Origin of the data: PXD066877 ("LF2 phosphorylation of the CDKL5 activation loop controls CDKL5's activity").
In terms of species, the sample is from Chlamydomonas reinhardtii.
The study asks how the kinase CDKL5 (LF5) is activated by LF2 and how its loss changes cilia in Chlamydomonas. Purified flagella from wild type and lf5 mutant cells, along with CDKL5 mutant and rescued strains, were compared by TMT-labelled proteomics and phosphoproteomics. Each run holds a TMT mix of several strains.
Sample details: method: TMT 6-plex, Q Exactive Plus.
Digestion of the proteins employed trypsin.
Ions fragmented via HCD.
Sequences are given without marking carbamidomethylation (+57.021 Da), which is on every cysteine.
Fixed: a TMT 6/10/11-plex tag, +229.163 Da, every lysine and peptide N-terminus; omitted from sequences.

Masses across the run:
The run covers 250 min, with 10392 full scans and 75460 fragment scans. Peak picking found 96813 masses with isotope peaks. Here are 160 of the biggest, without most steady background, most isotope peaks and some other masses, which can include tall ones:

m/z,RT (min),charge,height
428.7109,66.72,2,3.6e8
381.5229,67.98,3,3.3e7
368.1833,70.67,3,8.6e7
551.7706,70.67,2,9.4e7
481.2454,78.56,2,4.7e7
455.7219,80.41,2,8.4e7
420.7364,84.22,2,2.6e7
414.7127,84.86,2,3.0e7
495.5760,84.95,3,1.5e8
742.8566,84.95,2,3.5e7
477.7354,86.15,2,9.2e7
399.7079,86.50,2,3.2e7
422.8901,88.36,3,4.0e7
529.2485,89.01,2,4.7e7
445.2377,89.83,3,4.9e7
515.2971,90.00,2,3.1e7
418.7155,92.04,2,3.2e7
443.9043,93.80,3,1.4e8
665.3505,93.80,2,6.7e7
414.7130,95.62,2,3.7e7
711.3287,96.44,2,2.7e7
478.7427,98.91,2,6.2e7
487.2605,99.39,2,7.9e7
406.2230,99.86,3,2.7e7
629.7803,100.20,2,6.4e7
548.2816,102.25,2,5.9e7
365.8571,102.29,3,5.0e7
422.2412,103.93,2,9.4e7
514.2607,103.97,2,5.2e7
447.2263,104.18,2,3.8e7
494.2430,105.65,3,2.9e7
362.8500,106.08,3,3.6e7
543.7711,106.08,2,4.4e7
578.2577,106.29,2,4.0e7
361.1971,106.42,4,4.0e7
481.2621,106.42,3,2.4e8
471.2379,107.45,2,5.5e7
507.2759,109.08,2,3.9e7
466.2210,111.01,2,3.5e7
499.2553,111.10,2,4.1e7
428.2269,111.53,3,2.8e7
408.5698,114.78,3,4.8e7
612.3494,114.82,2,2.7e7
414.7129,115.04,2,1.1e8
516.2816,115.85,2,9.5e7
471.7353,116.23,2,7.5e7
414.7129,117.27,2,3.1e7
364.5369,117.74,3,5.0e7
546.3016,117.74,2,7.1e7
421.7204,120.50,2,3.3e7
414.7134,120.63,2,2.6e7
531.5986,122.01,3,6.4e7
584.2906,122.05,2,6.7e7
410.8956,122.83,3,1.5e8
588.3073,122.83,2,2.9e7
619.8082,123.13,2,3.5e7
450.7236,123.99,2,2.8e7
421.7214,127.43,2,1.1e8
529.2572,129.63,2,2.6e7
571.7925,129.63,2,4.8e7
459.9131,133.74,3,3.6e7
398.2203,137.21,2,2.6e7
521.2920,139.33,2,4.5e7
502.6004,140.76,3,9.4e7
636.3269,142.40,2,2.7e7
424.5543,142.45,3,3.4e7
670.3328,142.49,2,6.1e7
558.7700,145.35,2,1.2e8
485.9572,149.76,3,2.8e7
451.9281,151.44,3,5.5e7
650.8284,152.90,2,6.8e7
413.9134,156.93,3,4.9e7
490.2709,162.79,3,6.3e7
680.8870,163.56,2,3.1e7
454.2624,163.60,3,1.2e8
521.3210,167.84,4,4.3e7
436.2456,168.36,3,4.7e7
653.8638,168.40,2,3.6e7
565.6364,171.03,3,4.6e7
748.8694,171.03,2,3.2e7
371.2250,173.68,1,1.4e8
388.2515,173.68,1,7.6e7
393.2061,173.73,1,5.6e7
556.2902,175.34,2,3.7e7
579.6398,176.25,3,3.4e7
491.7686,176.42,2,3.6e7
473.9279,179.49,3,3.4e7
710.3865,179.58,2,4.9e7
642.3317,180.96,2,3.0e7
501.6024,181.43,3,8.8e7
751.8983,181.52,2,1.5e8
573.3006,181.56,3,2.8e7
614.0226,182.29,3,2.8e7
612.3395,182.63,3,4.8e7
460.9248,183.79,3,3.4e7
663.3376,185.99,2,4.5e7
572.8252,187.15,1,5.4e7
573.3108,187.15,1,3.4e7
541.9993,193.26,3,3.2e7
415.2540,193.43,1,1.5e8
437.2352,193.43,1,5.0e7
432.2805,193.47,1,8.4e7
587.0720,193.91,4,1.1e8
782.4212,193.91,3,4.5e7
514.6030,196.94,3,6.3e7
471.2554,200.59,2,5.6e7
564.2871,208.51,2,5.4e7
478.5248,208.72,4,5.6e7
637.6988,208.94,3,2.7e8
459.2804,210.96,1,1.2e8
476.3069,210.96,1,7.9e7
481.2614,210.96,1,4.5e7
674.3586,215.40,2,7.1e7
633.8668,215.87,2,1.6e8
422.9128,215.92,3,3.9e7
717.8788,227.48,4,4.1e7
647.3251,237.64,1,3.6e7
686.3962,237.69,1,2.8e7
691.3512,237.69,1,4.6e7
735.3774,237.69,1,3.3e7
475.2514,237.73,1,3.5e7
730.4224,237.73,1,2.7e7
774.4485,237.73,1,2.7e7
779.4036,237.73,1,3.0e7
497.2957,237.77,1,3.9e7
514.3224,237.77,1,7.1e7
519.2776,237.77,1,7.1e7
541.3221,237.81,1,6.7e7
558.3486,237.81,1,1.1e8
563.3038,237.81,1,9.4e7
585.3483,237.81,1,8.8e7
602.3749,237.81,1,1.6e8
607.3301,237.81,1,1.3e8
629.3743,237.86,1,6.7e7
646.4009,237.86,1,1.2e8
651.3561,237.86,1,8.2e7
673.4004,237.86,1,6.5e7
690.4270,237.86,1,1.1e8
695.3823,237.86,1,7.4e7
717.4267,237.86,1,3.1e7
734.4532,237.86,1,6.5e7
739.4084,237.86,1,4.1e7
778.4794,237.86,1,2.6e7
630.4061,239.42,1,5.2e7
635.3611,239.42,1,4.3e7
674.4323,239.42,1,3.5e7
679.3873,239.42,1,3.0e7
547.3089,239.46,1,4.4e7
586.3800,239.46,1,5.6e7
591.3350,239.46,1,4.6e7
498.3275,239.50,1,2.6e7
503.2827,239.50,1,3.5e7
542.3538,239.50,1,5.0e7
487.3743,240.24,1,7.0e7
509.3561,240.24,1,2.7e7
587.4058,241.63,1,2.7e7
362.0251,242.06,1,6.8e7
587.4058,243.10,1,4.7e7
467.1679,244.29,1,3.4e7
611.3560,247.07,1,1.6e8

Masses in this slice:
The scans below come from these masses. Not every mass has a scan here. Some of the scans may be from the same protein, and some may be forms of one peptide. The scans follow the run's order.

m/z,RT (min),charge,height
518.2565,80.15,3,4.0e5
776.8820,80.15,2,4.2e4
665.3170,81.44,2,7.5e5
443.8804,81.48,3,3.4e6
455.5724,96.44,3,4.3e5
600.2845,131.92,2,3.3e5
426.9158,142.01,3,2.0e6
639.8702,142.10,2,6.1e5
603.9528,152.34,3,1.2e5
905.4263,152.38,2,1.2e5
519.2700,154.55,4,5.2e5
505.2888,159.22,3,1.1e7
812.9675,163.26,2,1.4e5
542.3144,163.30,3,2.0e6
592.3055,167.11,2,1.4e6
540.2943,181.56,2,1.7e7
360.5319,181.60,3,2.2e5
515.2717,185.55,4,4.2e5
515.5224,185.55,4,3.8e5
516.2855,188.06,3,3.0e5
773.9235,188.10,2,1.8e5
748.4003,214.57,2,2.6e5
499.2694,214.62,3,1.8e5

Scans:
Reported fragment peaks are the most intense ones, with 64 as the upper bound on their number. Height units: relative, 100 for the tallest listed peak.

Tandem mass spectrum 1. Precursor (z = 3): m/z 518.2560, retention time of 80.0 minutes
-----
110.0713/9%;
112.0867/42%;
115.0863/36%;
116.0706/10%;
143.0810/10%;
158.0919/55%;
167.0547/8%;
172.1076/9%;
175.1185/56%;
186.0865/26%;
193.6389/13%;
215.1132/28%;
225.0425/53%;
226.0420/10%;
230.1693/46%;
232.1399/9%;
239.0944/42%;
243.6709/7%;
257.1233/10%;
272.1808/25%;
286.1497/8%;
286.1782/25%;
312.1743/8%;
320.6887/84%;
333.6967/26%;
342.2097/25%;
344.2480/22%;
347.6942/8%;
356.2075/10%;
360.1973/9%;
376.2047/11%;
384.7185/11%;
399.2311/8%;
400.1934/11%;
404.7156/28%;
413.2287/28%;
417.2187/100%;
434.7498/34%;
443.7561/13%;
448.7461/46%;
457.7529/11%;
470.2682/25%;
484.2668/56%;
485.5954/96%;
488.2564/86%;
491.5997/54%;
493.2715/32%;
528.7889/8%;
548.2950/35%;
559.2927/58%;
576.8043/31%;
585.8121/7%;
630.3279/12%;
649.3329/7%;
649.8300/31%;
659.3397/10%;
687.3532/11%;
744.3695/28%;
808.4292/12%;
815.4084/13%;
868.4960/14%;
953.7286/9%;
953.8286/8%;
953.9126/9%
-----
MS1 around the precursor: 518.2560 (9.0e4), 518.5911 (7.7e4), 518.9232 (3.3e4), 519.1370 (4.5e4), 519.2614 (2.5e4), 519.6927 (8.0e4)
Peak assignments: {"y(1) +R": 175.1185, "y(2) +G": 232.1399, "y(4) +GA": 360.1973, "y(5) +G": 417.2187, "y(6) +A": 488.2564, "y(7) +A": 559.2927, "y(8) +A": 630.3279, "y(9) +G": 687.3532, "y(10) +G": 744.3695, "y(11) +A": 815.4084, "b(1)^2+ +R": 193.6389, "b(3)^2+ +QG": 286.1782, "y(1)-17": 158.0919, "y(2)-17": 215.1132, "y(3)-17": 286.1497, "y(5)-17": 400.1934, "b(4)-98^2+": 320.6887, "b(5)-98^2+": 356.2075, "b(6)-98^2+": 384.7185, "b(7)-98^2+": 413.2287, "b(8)-98^2+": 448.7461, "b(9)-98^2+": 484.2668, "b(11)-98^2+": 548.2950, "b(12)-98^2+": 576.8043, "precursor-98^3+": 485.5954, "internal-AA-28": 115.0863, "internal-AA": 143.0810, "internal-QG": 186.0865, "internal-AGGA": 257.1233, "Imm-R-17": 112.0867, "tag ion": 230.1693}
First choice: RQGS[Phospho]AGGAAAGGAGR
Probability: 99%

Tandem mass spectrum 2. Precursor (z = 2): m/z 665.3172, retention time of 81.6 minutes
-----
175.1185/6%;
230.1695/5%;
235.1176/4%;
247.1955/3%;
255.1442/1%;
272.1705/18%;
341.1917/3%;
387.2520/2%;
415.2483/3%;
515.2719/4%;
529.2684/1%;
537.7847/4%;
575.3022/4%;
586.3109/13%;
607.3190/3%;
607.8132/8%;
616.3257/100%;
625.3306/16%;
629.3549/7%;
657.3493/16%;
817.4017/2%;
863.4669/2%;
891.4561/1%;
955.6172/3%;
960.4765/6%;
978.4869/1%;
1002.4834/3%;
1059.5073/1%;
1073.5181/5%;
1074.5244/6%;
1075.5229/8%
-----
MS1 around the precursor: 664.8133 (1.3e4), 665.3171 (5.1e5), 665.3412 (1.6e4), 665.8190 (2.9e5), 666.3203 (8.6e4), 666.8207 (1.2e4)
Peak assignments: {"y(1) +R": 175.1185, "y(2) +P": 272.1705, "b(3) +GGA": 415.2483, "b(6) +GGG": 586.3109, "b(7) +A": 657.3493, "b(9) +PH": 891.4561, "y(2)-17": 255.1442, "y(3)-98": 341.1917, "y(5)-98": 575.3022, "y(9)-98": 817.4017, "b(10)-98": 960.4765, "b(11)-98^2+": 529.2684, "a(3)": 387.2520, "a(7)": 629.3549, "a(9)": 863.4669, "precursor-98^2+": 616.3257, "internal-PH": 235.1176, "tag ion": 230.1695}
First choice: GGAGGGAPHS[Phospho]PR
Probability: 99%

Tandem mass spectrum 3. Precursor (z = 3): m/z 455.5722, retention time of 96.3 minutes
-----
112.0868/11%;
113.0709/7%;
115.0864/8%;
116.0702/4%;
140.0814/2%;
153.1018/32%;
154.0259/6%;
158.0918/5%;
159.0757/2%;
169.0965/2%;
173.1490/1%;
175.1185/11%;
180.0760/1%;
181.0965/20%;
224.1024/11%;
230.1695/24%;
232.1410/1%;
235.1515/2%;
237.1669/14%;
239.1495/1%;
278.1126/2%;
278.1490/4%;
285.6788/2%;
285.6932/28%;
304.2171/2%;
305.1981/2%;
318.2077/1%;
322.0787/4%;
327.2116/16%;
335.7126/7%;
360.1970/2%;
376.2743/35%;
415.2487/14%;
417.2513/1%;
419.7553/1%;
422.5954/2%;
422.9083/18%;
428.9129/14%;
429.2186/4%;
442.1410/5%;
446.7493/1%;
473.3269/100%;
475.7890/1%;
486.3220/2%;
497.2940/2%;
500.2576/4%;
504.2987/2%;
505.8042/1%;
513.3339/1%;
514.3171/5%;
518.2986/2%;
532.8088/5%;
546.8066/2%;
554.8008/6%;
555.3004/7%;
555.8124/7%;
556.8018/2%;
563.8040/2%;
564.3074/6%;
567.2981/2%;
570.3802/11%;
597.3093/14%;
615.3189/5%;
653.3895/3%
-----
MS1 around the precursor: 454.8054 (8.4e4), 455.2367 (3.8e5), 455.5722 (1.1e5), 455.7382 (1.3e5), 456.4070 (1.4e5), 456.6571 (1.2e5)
Peak assignments: {"y(1) +R": 175.1185, "y(2) +G": 232.1410, "y(4) +AG": 360.1970, "b(2) +GQ": 415.2487, "b(3) +V": 514.3171, "b(4)^2+ +R": 335.7126, "b(6)^2+ +PA": 419.7553, "y(1)-17": 158.0918, "y(5)-98": 429.2186, "y(6)-98": 500.2576, "y(7)-98": 597.3093, "b(3)-17": 497.2940, "b(4)-17": 653.3895, "b(9)-98^2+": 518.2986, "b(10)-98^2+": 546.8066, "a(3)": 486.3220, "precursor-98^3+": 422.9083, "Imm-R-17": 112.0868, "tag ion": 230.1695}
First choice: GQVRPAS[Phospho]AGGR
Probability: 99%

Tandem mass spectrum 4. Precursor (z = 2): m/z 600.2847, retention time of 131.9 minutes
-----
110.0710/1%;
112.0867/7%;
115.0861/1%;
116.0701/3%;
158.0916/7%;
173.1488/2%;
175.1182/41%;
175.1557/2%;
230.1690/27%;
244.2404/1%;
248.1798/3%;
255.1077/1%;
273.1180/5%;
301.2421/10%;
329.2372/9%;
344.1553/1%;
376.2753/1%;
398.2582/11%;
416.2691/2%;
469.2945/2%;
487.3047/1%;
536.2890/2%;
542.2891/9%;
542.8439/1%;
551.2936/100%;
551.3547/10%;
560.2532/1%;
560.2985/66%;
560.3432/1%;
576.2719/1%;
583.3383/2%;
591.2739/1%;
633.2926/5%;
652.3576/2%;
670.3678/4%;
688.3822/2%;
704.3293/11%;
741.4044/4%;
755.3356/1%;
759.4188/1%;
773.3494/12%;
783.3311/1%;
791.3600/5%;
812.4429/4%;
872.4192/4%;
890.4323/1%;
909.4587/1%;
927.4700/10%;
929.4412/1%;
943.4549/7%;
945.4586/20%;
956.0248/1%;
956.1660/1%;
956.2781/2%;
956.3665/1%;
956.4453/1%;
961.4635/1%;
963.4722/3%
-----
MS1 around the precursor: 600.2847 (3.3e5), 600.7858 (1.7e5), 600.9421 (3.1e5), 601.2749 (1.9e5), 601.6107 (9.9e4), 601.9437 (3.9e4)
Peak assignments: {"y(1) +R": 175.1182, "y(6)": 576.2719, "y(7) +G": 633.2926, "y(8) +A": 704.3293, "b(1) +V": 329.2372, "y(1)-17": 158.0916, "y(2)-17": 273.1180, "y(3)-17": 344.1553, "y(9)-98": 773.3494, "b(2)-98": 398.2582, "b(3)-98": 469.2945, "b(5)-98": 583.3383, "b(6)-98": 670.3678, "b(7)-98": 741.4044, "b(8)-98": 812.4429, "b(9)-98": 927.4700, "a(1)": 301.2421, "precursor-98^2+": 551.2936, "precursor-18^2+": 591.2739, "Imm-R-17": 112.0867, "tag ion": 230.1690}
First choice: VS[Phospho]AGGSAADR
Probability: 99%

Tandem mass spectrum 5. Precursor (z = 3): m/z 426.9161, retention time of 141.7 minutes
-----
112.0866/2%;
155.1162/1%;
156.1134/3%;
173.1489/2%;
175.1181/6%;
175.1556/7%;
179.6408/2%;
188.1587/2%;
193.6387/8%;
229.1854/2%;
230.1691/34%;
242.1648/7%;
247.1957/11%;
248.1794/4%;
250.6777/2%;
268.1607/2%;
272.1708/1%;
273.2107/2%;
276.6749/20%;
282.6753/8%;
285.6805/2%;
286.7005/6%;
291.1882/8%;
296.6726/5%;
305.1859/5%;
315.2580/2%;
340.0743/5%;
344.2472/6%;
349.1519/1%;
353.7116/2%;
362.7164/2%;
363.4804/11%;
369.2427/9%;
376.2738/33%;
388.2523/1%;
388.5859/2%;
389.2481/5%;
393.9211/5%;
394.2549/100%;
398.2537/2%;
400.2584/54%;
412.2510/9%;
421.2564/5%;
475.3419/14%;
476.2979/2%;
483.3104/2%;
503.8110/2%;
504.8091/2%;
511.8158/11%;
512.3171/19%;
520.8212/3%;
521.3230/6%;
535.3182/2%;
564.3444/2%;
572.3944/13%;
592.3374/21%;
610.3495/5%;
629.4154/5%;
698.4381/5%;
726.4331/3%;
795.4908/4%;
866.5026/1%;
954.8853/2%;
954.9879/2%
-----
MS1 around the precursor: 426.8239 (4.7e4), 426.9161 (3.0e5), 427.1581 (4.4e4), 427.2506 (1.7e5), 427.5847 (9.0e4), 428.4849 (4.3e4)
Peak assignments: {"y(1) +K": 376.2738, "y(2) +V": 475.3419, "y(3) +P": 572.3944, "y(3)^2+": 286.7005, "y(4) +G": 629.4154, "b(1)^2+ +R": 193.6387, "b(2)^2+ +P": 242.1648, "y(5)-98": 698.4381, "y(6)-98": 795.4908, "b(3)-98^2+": 276.6749, "b(4)-98^2+": 305.1859, "b(5)-98^2+": 353.7116, "precursor-98^3+": 394.2549, "Imm-R-17": 112.0866, "tag ion": 230.1691}
First choice: RPS[Phospho]GPVK
Probability: 99%

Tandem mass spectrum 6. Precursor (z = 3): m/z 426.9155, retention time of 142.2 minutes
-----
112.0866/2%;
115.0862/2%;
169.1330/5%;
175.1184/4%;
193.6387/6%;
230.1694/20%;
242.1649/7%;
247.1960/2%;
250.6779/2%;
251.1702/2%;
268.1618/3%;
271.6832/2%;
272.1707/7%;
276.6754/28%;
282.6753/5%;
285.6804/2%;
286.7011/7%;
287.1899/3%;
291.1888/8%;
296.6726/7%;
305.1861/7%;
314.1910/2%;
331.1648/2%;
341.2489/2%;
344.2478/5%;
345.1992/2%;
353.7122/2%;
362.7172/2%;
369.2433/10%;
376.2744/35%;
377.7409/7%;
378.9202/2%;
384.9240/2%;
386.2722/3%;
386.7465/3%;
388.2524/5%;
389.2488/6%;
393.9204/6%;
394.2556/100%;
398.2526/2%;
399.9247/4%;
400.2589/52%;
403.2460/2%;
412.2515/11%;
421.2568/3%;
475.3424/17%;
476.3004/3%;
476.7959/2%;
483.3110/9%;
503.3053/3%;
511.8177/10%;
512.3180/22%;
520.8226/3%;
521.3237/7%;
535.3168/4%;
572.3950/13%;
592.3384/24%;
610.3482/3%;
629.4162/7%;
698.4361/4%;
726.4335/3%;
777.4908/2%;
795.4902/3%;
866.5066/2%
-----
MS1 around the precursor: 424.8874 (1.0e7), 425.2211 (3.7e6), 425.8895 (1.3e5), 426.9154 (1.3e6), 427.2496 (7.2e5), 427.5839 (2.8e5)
Same precursor as scan 5. Shared peaks include scan 5's b(1)^2+, b(2)^2+, y(1), y(2), y(3), y(3)^2+ and y(4).
Peak assignments: {"y(1) +K": 376.2744, "y(2) +V": 475.3424, "y(3) +P": 572.3950, "y(3)^2+": 286.7011, "y(4) +G": 629.4162, "b(1) +R": 386.2722, "b(1)^2+": 193.6387, "b(2)^2+ +P": 242.1649, "y(5)-98": 698.4361, "y(6)-98": 795.4902, "y(6)-98^2+": 398.2526, "b(3)-98^2+": 276.6754, "b(4)-98^2+": 305.1861, "b(5)-98^2+": 353.7122, "b(6)-98^2+": 403.2460, "precursor-98^3+": 394.2556, "Imm-R-17": 112.0866, "tag ion": 230.1694}
First choice: RPS[Phospho]GPVK
Probability: 99%

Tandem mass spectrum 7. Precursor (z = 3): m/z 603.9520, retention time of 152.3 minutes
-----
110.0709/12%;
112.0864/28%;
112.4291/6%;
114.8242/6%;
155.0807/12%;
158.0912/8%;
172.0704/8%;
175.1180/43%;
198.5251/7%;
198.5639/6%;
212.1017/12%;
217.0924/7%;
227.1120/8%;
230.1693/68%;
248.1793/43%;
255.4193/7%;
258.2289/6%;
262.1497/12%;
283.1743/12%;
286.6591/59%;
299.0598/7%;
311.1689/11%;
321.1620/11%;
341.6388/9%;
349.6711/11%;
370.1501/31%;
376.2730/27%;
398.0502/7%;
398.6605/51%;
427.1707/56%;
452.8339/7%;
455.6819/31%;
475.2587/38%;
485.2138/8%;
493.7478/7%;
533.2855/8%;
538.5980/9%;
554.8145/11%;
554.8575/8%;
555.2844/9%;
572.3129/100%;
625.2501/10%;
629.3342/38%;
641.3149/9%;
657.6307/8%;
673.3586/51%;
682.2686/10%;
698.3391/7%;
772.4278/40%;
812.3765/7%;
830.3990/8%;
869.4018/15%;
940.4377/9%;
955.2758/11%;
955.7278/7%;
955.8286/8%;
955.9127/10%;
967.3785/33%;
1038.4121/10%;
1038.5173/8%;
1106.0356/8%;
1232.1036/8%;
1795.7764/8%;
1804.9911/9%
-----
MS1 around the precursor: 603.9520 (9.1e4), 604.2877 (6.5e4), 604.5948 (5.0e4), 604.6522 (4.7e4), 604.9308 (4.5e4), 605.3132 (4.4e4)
Peak assignments: {"y(1) +R": 175.1180, "y(2) +S": 262.1497, "y(5) +GGV": 475.2587, "y(6) +P": 572.3129, "y(6)^2+": 286.6591, "y(7) +T": 673.3586, "y(8) +V": 772.4278, "b(5)": 625.2501, "b(6) +G": 682.2686, "b(11)": 967.3785, "b(12) +A": 1038.4121, "y(1)-17": 158.0912, "y(6)-17": 555.2844, "b(7)-98": 641.3149, "b(8)-98": 698.3391, "b(10)-98": 812.3765, "b(11)-98": 869.4018, "b(12)-98": 940.4377, "internal-PG": 155.0807, "internal-GGG": 172.0704, "internal-PGG": 212.1017, "internal-PGGV": 311.1689, "Imm-R-17": 112.0864, "tag ion": 230.1693}
First choice: GS[Phospho]GGGGGGGGGAVTPGGVSR
Probability: 99%

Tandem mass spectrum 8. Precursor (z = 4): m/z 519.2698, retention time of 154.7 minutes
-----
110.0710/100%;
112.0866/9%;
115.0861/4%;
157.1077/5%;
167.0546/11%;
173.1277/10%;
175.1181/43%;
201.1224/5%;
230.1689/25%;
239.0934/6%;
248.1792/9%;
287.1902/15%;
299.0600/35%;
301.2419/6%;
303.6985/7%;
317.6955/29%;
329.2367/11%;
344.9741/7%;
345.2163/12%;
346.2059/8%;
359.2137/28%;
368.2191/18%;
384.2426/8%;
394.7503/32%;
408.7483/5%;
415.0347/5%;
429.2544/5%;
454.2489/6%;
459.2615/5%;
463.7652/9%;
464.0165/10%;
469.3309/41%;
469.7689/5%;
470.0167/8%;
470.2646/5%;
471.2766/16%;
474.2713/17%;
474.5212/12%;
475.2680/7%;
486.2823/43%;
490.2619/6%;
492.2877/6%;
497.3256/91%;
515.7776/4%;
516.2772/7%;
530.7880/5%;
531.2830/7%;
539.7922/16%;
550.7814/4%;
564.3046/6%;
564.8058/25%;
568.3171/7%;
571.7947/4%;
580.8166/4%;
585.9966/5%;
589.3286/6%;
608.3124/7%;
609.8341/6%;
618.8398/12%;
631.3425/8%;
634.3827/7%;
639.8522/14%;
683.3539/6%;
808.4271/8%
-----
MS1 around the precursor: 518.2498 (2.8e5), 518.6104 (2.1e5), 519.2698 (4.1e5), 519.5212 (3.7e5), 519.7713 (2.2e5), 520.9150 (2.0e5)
Peak assignments: {"y(1) +R": 175.1181, "b(1) +G": 287.1902, "b(2) +P": 384.2426, "b(3) +L": 497.3256, "b(4) +H": 634.3827, "b(4)^2+": 317.6955, "b(5)^2+ +T": 368.2191, "y(1)-18": 157.1077, "y(4)-98": 471.2766, "y(6)-98": 683.3539, "y(10)-98^2+": 571.7947, "b(5)-18^2+": 359.2137, "b(6)-18^2+": 408.7483, "a(3)": 469.3309, "internal-TV-28": 173.1277, "internal-TV": 201.1224, "Imm-H": 110.0710, "Imm-R-17": 112.0866, "tag ion": 230.1689}
First choice: GPLHTVVGM[Oxidation]RPDS[Phospho]ARR
Probability: 90%
Close rivals: GPLHT[Phospho]VVGM[Oxidation]RPDSARR [5%]
Localization is not certain.

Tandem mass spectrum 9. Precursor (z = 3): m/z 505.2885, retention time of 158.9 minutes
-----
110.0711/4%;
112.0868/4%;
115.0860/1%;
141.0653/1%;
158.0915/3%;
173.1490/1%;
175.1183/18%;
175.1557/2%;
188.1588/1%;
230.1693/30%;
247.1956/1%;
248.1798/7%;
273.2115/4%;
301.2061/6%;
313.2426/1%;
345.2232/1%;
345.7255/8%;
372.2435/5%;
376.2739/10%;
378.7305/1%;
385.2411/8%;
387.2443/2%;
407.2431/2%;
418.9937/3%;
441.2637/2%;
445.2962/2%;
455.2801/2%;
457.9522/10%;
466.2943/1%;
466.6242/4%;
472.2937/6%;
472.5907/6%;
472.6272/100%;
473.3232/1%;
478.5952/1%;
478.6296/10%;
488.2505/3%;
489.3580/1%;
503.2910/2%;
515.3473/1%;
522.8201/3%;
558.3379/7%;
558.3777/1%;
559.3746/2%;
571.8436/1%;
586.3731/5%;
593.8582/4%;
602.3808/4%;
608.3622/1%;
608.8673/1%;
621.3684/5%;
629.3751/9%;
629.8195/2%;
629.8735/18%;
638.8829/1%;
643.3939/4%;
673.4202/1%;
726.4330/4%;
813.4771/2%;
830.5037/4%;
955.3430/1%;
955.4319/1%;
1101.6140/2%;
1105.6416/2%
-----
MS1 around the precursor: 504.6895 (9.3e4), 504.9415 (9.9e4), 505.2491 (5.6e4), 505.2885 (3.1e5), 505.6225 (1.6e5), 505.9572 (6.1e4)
Peak assignments: {"y(1) +R": 175.1183, "y(3) +GL": 345.2232, "y(6) +AAA": 558.3379, "y(7) +A": 629.3751, "b(1) +A": 301.2061, "b(2) +A": 372.2435, "y(1)-17": 158.0915, "a(1)": 273.2115, "Imm-R-17": 112.0868, "tag ion": 230.1693}
First choice: AAAAAAGGGGAAAAGLR with an M+1 precursor
Probability: 60%
Close rivals: AAAAAEAAALEGLR [10%]
More than one sequence is compatible with the scan.

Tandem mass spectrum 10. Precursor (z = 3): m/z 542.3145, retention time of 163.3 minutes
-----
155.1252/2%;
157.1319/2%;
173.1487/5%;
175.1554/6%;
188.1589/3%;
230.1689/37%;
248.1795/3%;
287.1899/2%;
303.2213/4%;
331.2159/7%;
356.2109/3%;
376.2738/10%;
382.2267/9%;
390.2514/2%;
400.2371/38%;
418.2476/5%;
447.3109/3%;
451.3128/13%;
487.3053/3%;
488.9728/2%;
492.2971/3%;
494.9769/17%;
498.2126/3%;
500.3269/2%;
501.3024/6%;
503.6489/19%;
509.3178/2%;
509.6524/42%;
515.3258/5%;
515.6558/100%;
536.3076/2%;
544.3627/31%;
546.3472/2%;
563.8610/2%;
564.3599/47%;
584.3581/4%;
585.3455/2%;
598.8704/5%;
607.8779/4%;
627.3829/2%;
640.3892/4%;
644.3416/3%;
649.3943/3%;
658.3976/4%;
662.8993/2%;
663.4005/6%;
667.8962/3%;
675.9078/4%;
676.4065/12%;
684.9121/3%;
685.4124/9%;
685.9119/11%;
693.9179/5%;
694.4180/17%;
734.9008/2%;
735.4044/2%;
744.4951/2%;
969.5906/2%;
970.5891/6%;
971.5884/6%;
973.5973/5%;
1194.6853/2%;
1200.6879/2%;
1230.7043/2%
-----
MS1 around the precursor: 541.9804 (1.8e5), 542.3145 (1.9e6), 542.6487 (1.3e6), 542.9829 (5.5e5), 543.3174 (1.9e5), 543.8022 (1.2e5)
Peak assignments: {"y(1) +K": 376.2738, "y(2) +A": 447.3109, "y(3) +P": 544.3627, "y(4)^2+ +K": 451.3128, "y(6)^2+ +PE": 564.3599, "b(1) +T": 331.2159, "b(2) +S[Phospho]": 498.2126, "y(7)-98^2+": 598.8704, "b(2)-98": 400.2371, "b(5)-98^2+": 492.2971, "a(1)": 303.2213, "precursor-98^3+": 509.6524, "precursor-18^3+": 536.3076, "internal-PEK": 584.3581, "tag ion": 230.1689}
First choice: TS[Phospho]PEKPAK
Probability: 99%

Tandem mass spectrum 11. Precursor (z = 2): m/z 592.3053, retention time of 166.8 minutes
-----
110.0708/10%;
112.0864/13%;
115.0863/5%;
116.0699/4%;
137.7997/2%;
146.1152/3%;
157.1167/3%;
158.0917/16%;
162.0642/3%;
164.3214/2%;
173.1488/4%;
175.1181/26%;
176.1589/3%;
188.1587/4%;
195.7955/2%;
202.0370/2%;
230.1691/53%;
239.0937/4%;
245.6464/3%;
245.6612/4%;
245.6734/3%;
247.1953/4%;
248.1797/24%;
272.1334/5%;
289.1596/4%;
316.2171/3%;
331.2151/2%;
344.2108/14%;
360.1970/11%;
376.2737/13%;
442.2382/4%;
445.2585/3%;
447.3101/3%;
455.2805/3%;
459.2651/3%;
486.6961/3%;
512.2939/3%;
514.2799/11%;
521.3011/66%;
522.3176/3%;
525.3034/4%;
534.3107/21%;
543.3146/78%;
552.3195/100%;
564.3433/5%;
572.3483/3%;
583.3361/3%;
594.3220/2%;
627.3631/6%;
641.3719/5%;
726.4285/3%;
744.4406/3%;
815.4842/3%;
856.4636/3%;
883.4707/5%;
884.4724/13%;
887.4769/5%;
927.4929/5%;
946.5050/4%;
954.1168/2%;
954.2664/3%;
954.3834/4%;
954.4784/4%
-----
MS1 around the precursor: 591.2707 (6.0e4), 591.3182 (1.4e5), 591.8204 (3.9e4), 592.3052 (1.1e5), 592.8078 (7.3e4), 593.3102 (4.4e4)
Peak assignments: {"y(1) +R": 175.1181, "y(3) +GG": 289.1596, "y(4) +A": 360.1970, "y(5) +V": 459.2651, "y(6) +L": 572.3483, "b(1) +N": 344.2108, "b(2) +T": 445.2585, "y(1)-17": 158.0917, "y(3)-17": 272.1334, "y(5)-17": 442.2382, "y(7)-98": 641.3719, "b(3)-98": 514.2799, "b(4)-98": 627.3631, "b(5)-98": 726.4285, "a(1)": 316.2171, "precursor-98^2+": 543.3146, "Imm-R-17": 112.0864, "tag ion": 230.1691}
First choice: NTS[Phospho]LVAGGR
Probability: 99%

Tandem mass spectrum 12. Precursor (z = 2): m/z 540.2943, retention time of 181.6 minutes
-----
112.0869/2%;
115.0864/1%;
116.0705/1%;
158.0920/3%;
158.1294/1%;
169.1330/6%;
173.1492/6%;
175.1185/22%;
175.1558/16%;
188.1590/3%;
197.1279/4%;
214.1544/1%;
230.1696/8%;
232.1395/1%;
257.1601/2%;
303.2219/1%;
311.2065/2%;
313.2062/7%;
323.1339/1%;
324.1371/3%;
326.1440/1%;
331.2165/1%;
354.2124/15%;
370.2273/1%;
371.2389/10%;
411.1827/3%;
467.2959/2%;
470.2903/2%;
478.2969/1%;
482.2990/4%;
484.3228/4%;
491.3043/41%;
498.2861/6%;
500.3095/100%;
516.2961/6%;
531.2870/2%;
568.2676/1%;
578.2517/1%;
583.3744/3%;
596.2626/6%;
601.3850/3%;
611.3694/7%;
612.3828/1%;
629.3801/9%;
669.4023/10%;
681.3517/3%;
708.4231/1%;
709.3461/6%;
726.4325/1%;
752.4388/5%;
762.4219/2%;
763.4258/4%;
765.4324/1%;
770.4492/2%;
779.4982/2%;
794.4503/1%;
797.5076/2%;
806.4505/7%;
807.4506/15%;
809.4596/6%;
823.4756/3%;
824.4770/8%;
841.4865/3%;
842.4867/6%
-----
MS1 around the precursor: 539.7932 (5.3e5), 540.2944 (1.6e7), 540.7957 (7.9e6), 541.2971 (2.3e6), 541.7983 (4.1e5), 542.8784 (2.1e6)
Peak assignments: {"y(1) +R": 175.1185, "y(3) +PV": 371.2389, "y(4) +L": 484.3228, "y(5) +Q": 612.3828, "y(6) +G": 669.4023, "b(1) +T[Phospho]": 411.1827, "b(3) +GQ": 596.2626, "b(4) +L": 709.3461, "y(1)-17": 158.0920, "y(2)-17": 257.1601, "y(3)-17": 354.2124, "y(4)-17": 467.2959, "b(2)-98": 370.2273, "b(3)-98": 498.2861, "b(3)-18": 578.2517, "b(4)-98": 611.3694, "b(5)-98": 708.4231, "a(3)": 568.2676, "a(4)": 681.3517, "precursor-98^2+": 491.3043, "precursor-18^2+": 531.2870, "Imm-R-17": 112.0869, "tag ion": 230.1696}
First choice: T[Phospho]GQLPVR
Probability: 99%

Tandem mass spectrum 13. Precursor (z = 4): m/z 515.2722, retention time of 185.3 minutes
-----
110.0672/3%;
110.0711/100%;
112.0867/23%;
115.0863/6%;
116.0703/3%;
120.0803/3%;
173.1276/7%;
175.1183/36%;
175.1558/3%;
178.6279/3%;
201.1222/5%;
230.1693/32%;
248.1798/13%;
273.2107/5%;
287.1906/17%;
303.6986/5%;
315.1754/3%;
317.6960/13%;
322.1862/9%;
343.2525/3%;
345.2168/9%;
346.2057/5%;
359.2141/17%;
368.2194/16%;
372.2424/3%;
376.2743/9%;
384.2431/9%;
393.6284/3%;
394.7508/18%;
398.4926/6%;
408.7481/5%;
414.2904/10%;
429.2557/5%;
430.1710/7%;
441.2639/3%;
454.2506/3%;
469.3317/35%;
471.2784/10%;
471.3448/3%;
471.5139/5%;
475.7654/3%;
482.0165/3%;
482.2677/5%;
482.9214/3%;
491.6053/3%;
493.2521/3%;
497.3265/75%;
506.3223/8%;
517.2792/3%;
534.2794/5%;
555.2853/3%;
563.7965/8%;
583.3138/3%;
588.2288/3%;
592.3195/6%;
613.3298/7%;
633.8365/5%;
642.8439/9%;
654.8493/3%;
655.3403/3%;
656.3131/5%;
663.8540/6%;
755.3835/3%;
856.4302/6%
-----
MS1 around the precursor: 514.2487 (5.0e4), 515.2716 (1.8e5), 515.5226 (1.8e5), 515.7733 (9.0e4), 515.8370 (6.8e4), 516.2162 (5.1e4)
Against scan 8, the neutral mass is about 15.99 Da lighter. Recurring here: scan 8's b(1), b(2), b(3), b(4)^2+, b(5)^2+ and y(1).
Peak assignments: {"y(1) +R": 175.1183, "b(1) +G": 287.1906, "b(2) +P": 384.2431, "b(3) +L": 497.3265, "b(4)^2+ +H": 317.6960, "b(5)^2+ +T": 368.2194, "y(4)-98": 471.2784, "y(10)-98^2+": 563.7965, "y(11)-98^2+": 613.3298, "y(12)-98^2+": 663.8540, "b(5)-18^2+": 359.2141, "b(6)-18^2+": 408.7481, "a(3)": 469.3317, "internal-TV-28": 173.1276, "internal-TV": 201.1222, "Imm-H": 110.0711, "Imm-R-17": 112.0867, "tag ion": 230.1693}
First choice: GPLHTVVGMRPDS[Phospho]ARR
Probability: 98%

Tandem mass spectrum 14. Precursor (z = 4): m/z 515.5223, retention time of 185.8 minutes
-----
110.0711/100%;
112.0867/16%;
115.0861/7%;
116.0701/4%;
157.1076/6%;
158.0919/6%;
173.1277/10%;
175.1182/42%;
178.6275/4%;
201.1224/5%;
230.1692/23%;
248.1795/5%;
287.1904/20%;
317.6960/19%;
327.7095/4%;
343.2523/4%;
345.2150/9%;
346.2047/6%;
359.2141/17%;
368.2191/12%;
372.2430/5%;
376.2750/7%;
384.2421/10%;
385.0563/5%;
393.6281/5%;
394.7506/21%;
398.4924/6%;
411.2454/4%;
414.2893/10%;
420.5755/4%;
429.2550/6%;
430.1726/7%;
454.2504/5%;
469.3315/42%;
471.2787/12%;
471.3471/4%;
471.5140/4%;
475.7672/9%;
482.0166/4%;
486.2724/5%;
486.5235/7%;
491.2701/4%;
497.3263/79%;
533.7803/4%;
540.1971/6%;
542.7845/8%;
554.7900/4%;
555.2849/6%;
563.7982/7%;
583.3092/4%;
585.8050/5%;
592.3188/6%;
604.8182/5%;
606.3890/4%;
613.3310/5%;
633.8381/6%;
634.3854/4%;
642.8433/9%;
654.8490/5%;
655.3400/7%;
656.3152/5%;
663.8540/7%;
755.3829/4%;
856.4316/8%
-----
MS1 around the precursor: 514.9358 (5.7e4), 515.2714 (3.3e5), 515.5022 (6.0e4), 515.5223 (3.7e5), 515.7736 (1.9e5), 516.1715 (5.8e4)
Peak assignments: {"y(1) +R": 175.1182, "b(1) +G": 287.1904, "b(2) +P": 384.2421, "b(3) +L": 497.3263, "b(4) +H": 634.3854, "b(4)^2+": 317.6960, "b(5)^2+ +T": 368.2191, "y(1)-18": 157.1076, "y(1)-17": 158.0919, "y(4)-98": 471.2787, "y(10)-98^2+": 563.7982, "y(11)-98^2+": 613.3310, "y(12)-98^2+": 663.8540, "b(5)-18^2+": 359.2141, "a(3)": 469.3315, "a(4)": 606.3890, "internal-TV-28": 173.1277, "internal-TV": 201.1224, "Imm-H": 110.0711, "Imm-R-17": 112.0867, "tag ion": 230.1692}
First choice: GPLHTVVGMRPDS[Phospho]ARR with an M+1 precursor
Probability: 99%

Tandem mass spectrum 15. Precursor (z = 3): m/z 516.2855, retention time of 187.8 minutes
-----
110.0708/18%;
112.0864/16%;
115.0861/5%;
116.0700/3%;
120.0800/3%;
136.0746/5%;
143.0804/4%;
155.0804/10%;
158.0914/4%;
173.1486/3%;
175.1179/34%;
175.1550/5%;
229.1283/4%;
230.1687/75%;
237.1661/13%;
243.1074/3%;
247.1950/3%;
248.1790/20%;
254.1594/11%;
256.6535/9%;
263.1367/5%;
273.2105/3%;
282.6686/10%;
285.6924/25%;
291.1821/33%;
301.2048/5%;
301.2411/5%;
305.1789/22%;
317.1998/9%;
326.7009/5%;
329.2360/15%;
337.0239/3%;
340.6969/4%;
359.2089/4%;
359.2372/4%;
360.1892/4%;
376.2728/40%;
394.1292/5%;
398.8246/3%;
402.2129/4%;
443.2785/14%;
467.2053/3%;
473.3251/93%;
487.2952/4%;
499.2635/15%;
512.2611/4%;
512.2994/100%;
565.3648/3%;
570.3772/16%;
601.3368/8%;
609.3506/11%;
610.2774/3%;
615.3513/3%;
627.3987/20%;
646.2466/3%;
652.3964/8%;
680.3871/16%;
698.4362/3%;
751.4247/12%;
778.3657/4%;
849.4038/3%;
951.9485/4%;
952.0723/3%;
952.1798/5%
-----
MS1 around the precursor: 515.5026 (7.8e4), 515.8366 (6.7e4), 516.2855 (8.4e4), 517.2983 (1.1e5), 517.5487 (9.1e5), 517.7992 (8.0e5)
Peak assignments: {"y(1) +K": 376.2728, "y(2) +P": 473.3251, "y(2)^2+": 237.1661, "y(3) +P": 570.3772, "y(3)^2+": 285.6924, "y(4) +G": 627.3987, "y(5) +A": 698.4362, "b(1) +V": 329.2360, "b(2) +N": 443.2785, "b(3) +S[Phospho]": 610.2774, "b(5) +PA": 778.3657, "b(6) +A": 849.4038, "b(3)-98": 512.2994, "b(4)-98": 609.3506, "b(5)-98": 680.3871, "b(6)-98": 751.4247, "a(1)": 301.2411, "internal-AA-28": 115.0861, "internal-AA": 143.0804, "internal-GP": 155.0804, "tag ion": 230.1687}
First choice: VNS[Phospho]PAAAGPPK
Probability: 99%

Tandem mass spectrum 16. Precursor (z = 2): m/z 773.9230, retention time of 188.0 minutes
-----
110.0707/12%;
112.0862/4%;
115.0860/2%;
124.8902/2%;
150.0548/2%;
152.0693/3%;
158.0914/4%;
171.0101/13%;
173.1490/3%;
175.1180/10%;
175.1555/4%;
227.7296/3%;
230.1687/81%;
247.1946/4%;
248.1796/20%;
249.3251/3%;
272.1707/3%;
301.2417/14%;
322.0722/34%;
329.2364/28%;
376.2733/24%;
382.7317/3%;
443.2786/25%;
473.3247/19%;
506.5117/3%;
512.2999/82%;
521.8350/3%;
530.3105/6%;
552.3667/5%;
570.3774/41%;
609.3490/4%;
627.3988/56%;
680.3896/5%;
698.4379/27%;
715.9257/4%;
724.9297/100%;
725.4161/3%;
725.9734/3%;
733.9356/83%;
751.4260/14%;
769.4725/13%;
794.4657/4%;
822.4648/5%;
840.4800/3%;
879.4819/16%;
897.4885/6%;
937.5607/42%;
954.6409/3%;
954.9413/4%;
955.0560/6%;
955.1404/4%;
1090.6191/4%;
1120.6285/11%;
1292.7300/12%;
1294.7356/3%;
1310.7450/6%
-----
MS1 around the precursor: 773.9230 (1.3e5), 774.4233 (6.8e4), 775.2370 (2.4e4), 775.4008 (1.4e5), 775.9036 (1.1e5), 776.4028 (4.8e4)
The same neutral mass as scan 15, in a different charge state and at about the same time. Shared peaks include scan 15's b(1), b(2), y(1), y(2), y(3), y(4) and y(5).
Peak assignments: {"y(1) +K": 376.2733, "y(2) +P": 473.3247, "y(3) +P": 570.3774, "y(4) +G": 627.3988, "y(5) +A": 698.4379, "y(6) +A": 769.4725, "y(8) +PA": 937.5607, "b(1) +V": 329.2364, "b(2) +N": 443.2786, "y(3)-18": 552.3667, "y(10)-98": 1120.6285, "b(3)-98": 512.2999, "b(4)-98": 609.3490, "b(5)-98": 680.3896, "b(6)-98": 751.4260, "b(7)-98": 822.4648, "b(8)-98": 879.4819, "a(1)": 301.2417, "precursor-98^2+": 724.9297, "tag ion": 230.1687}
First choice: VNS[Phospho]PAAAGPPK
Probability: 99%

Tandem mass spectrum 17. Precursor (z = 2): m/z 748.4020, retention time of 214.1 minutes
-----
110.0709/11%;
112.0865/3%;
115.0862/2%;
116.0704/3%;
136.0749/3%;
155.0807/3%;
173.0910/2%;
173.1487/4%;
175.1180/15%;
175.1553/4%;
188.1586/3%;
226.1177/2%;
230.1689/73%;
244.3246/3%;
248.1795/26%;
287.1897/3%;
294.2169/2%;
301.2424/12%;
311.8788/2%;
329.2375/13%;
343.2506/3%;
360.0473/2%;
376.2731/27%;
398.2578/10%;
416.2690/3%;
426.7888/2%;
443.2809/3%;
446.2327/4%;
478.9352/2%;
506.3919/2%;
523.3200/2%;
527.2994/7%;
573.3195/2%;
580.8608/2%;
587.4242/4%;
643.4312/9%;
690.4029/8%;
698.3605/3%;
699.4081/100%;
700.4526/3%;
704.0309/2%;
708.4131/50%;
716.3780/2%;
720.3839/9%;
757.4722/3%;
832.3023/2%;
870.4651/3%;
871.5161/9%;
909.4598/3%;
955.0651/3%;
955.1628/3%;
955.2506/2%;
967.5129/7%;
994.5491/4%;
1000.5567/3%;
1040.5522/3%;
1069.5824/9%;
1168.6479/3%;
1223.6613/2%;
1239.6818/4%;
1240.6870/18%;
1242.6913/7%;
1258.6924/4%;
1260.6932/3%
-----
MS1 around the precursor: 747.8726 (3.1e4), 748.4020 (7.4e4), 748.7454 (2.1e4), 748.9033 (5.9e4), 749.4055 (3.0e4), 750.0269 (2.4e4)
Peak assignments: {"y(1) +K": 376.2731, "y(4) +PGL": 643.4312, "y(5) +G": 700.4526, "y(6) +G": 757.4722, "y(8) +GG": 871.5161, "y(9) +E": 1000.5567, "b(1) +V": 329.2375, "y(10)-98": 1069.5824, "b(2)-98": 398.2578, "b(3)-98": 527.2994, "b(6)-98": 698.3605, "b(9)-98": 909.4598, "a(1)": 301.2424, "precursor-98^2+": 699.4081, "tag ion": 230.1689}
First choice: VS[Phospho]EGGGGPGLK
Probability: 99%

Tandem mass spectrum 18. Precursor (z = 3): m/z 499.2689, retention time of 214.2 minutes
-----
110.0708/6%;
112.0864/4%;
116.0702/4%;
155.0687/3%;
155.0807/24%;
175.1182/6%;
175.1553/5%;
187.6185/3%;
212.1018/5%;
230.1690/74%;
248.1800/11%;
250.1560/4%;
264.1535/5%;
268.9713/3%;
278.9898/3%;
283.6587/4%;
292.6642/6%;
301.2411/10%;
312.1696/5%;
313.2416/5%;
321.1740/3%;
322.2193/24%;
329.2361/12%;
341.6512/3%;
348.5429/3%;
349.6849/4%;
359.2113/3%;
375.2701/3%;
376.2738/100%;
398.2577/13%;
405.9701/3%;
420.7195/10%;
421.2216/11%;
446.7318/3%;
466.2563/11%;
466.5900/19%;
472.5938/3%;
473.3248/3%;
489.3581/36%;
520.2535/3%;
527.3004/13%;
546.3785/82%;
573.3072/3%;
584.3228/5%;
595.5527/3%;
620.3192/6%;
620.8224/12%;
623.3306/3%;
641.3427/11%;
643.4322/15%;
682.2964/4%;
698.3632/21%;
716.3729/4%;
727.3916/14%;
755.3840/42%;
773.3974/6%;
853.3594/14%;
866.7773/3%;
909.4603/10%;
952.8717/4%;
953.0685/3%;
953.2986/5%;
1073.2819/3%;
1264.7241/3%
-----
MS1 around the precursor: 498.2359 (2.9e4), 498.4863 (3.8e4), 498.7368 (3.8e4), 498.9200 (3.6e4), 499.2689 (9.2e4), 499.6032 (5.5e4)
The same neutral mass as scan 17, at another charge and at about the same time. Shared peaks include scan 17's b(1), y(1) and y(4).
Peak assignments: {"y(1) +K": 376.2738, "y(2) +L": 489.3581, "y(3) +G": 546.3785, "y(4) +P": 643.4322, "y(4)^2+": 322.2193, "b(1) +V": 329.2361, "b(4) +S[Phospho]EG": 682.2964, "b(7) +GGG": 853.3594, "b(2)-98": 398.2577, "b(3)-98": 527.3004, "b(4)-98": 584.3228, "b(5)-98": 641.3427, "b(6)-98": 698.3632, "b(7)-98": 755.3840, "b(9)-98": 909.4603, "a(1)": 301.2411, "internal-GP": 155.0807, "internal-GGP": 212.1018, "tag ion": 230.1690}
First choice: VS[Phospho]EGGGGPGLK
Probability: 99%

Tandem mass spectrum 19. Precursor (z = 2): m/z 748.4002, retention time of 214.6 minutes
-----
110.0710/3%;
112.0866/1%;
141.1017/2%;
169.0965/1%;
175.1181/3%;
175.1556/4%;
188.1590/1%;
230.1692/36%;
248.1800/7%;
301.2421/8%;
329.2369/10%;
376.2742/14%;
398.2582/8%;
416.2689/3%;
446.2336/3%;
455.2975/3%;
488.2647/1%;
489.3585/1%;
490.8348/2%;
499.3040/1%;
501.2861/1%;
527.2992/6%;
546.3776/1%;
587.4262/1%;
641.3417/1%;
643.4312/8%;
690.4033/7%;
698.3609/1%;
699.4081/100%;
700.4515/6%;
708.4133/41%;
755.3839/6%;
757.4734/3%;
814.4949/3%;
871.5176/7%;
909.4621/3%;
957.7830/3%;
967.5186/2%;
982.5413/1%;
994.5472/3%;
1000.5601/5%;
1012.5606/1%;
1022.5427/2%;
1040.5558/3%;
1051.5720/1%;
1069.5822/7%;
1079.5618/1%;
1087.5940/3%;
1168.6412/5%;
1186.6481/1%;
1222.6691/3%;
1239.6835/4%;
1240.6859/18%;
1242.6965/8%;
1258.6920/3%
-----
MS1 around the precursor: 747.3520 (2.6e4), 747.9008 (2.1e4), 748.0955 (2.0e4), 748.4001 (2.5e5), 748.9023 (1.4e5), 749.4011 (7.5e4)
The same neutral mass as scan 18, in a different charge state and at about the same time. Shared peaks include scan 18's b(1), y(1), y(2), y(3) and y(4).
Peak assignments: {"y(1) +K": 376.2742, "y(2) +L": 489.3585, "y(3) +G": 546.3776, "y(4) +P": 643.4312, "y(5) +G": 700.4515, "y(6) +G": 757.4734, "y(7) +G": 814.4949, "y(8) +G": 871.5176, "y(9) +E": 1000.5601, "b(1) +V": 329.2369, "y(9)-18": 982.5413, "y(10)-98": 1069.5822, "b(2)-98": 398.2582, "b(3)-98": 527.2992, "b(5)-98": 641.3417, "b(6)-98": 698.3609, "b(7)-98": 755.3839, "b(9)-98": 909.4621, "b(10)-98": 1022.5427, "a(1)": 301.2421, "precursor-98^2+": 699.4081, "tag ion": 230.1692}
First choice: VS[Phospho]EGGGGPGLK
Probability: 99%

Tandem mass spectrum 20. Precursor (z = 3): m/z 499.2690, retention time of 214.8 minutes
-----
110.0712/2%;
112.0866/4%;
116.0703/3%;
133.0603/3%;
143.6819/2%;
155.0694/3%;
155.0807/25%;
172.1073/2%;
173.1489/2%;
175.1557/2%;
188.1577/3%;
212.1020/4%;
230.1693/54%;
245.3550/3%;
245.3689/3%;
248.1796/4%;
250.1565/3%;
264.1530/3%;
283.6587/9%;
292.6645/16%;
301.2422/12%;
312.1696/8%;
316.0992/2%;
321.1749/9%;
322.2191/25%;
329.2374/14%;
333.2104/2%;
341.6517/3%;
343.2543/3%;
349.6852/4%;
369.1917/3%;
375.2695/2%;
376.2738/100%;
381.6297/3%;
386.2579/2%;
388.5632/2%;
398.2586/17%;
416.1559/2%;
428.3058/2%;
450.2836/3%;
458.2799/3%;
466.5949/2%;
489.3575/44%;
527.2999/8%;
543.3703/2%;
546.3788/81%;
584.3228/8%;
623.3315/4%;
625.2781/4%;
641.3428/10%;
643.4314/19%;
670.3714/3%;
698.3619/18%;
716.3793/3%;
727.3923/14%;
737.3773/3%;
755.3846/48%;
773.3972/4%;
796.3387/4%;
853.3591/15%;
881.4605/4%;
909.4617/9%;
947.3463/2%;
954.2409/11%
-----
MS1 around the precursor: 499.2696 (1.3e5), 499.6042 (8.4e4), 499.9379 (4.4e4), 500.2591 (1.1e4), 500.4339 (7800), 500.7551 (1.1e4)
Same precursor as scan 18. The peaks in common include scan 18's b(1), b(7), y(1), y(2), y(3), y(4) and y(4)^2+.
Peak assignments: {"y(1) +K": 376.2738, "y(2) +L": 489.3575, "y(3) +G": 546.3788, "y(4) +P": 643.4314, "y(4)^2+": 322.2191, "b(1) +V": 329.2374, "b(3) +S[Phospho]E": 625.2781, "b(6) +GGG": 796.3387, "b(7) +G": 853.3591, "b(2)-98": 398.2586, "b(3)-98": 527.2999, "b(4)-98": 584.3228, "b(5)-98": 641.3428, "b(6)-98": 698.3619, "b(7)-98": 755.3846, "b(9)-98": 909.4617, "a(1)": 301.2422, "internal-GP": 155.0807, "internal-GGP": 212.1020, "tag ion": 230.1693}
First choice: VS[Phospho]EGGGGPGLK
Probability: 99%

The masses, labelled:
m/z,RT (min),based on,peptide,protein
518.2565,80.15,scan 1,RQGS[Phospho]AGGAAAGGAGR,Polycystin cation channel PKD1/PKD2 domain-containing protein (A0A2K3CZJ6)
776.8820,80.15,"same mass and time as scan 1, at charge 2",RQGS[Phospho]AGGAAAGGAGR,Polycystin cation channel PKD1/PKD2 domain-containing protein (A0A2K3CZJ6)
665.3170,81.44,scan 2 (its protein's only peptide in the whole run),GGAGGGAPHS[Phospho]PR,Uncharacterized protein (A0A2K3D1Q4) (rests on one peptide)
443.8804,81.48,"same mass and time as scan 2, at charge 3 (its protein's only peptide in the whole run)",GGAGGGAPHS[Phospho]PR,Uncharacterized protein (A0A2K3D1Q4) (rests on one peptide)
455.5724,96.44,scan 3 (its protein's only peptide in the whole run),GQVRPAS[Phospho]AGGR,MYND-type domain-containing protein (A0A2K3CQV2) (rests on one peptide)
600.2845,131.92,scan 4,VS[Phospho]AGGSAADR,Polycystin cation channel PKD1/PKD2 domain-containing protein (A0A2K3CZJ6)
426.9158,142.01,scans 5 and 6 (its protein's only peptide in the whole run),RPS[Phospho]GPVK,J domain-containing protein (A0A2K3D945) (rests on one peptide)
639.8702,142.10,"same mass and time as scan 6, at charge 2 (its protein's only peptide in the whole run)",RPS[Phospho]GPVK,J domain-containing protein (A0A2K3D945) (rests on one peptide)
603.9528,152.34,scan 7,GS[Phospho]GGGGGGGGGAVTPGGVSR,Right handed beta helix domain-containing protein (A0A2K3D641)
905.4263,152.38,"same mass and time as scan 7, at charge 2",GS[Phospho]GGGGGGGGGAVTPGGVSR,Right handed beta helix domain-containing protein (A0A2K3D641)
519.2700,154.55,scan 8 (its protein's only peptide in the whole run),GPLHTVVGM[Oxidation]RPDS[Phospho]ARR (site uncertain),EF-hand domain-containing protein (A0A2K3DZA1) (rests on one peptide)
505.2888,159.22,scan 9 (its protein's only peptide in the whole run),AAAAAAGGGGAAAAGLR with an M+1 precursor (uncertain),"Uncharacterized protein (A0A2K3E1X1), if the peptide is right (rests on one peptide)"
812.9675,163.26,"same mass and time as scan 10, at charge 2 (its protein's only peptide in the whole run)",TS[Phospho]PEKPAK,Uncharacterized protein (A0A2K3DWI8) (rests on one peptide)
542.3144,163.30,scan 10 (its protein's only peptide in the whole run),TS[Phospho]PEKPAK,Uncharacterized protein (A0A2K3DWI8) (rests on one peptide)
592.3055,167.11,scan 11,NTS[Phospho]LVAGGR,Right handed beta helix domain-containing protein (A0A2K3D641)
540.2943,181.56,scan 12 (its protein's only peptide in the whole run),T[Phospho]GQLPVR,Dynein axonemal heavy chain 7 (A0A2K3DSC5) (rests on one peptide)
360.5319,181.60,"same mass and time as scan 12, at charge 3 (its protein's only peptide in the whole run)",T[Phospho]GQLPVR,Dynein axonemal heavy chain 7 (A0A2K3DSC5) (rests on one peptide)
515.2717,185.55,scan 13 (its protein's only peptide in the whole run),GPLHTVVGMRPDS[Phospho]ARR,EF-hand domain-containing protein (A0A2K3DZA1) (rests on one peptide)
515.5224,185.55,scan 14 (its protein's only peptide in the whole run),GPLHTVVGMRPDS[Phospho]ARR with an M+1 precursor,EF-hand domain-containing protein (A0A2K3DZA1) (rests on one peptide)
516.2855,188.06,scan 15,VNS[Phospho]PAAAGPPK,Polycystin cation channel PKD1/PKD2 domain-containing protein (A0A2K3CZJ6)
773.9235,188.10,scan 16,VNS[Phospho]PAAAGPPK,Polycystin cation channel PKD1/PKD2 domain-containing protein (A0A2K3CZJ6)
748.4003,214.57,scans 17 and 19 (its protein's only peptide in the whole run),VS[Phospho]EGGGGPGLK,Uncharacterized protein (A0A2K3E0E1) (rests on one peptide)
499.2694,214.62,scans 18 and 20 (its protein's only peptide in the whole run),VS[Phospho]EGGGGPGLK,Uncharacterized protein (A0A2K3E0E1) (rests on one peptide)

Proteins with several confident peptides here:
- Scans 1, 4, 15 and 16: 3 peptides of Polycystin cation channel PKD1/PKD2 domain-containing protein (CHLRE_13g569550v5, A0A2K3CZJ6). These scans cover residues 3875-3885 and 4354-4378 of its 4408 residues.
- Scans 7 and 11: 2 peptides of Right handed beta helix domain-containing protein (CHLRE_12g552050v5, A0A2K3D641). These scans cover residues 702-730 of its 1208 residues.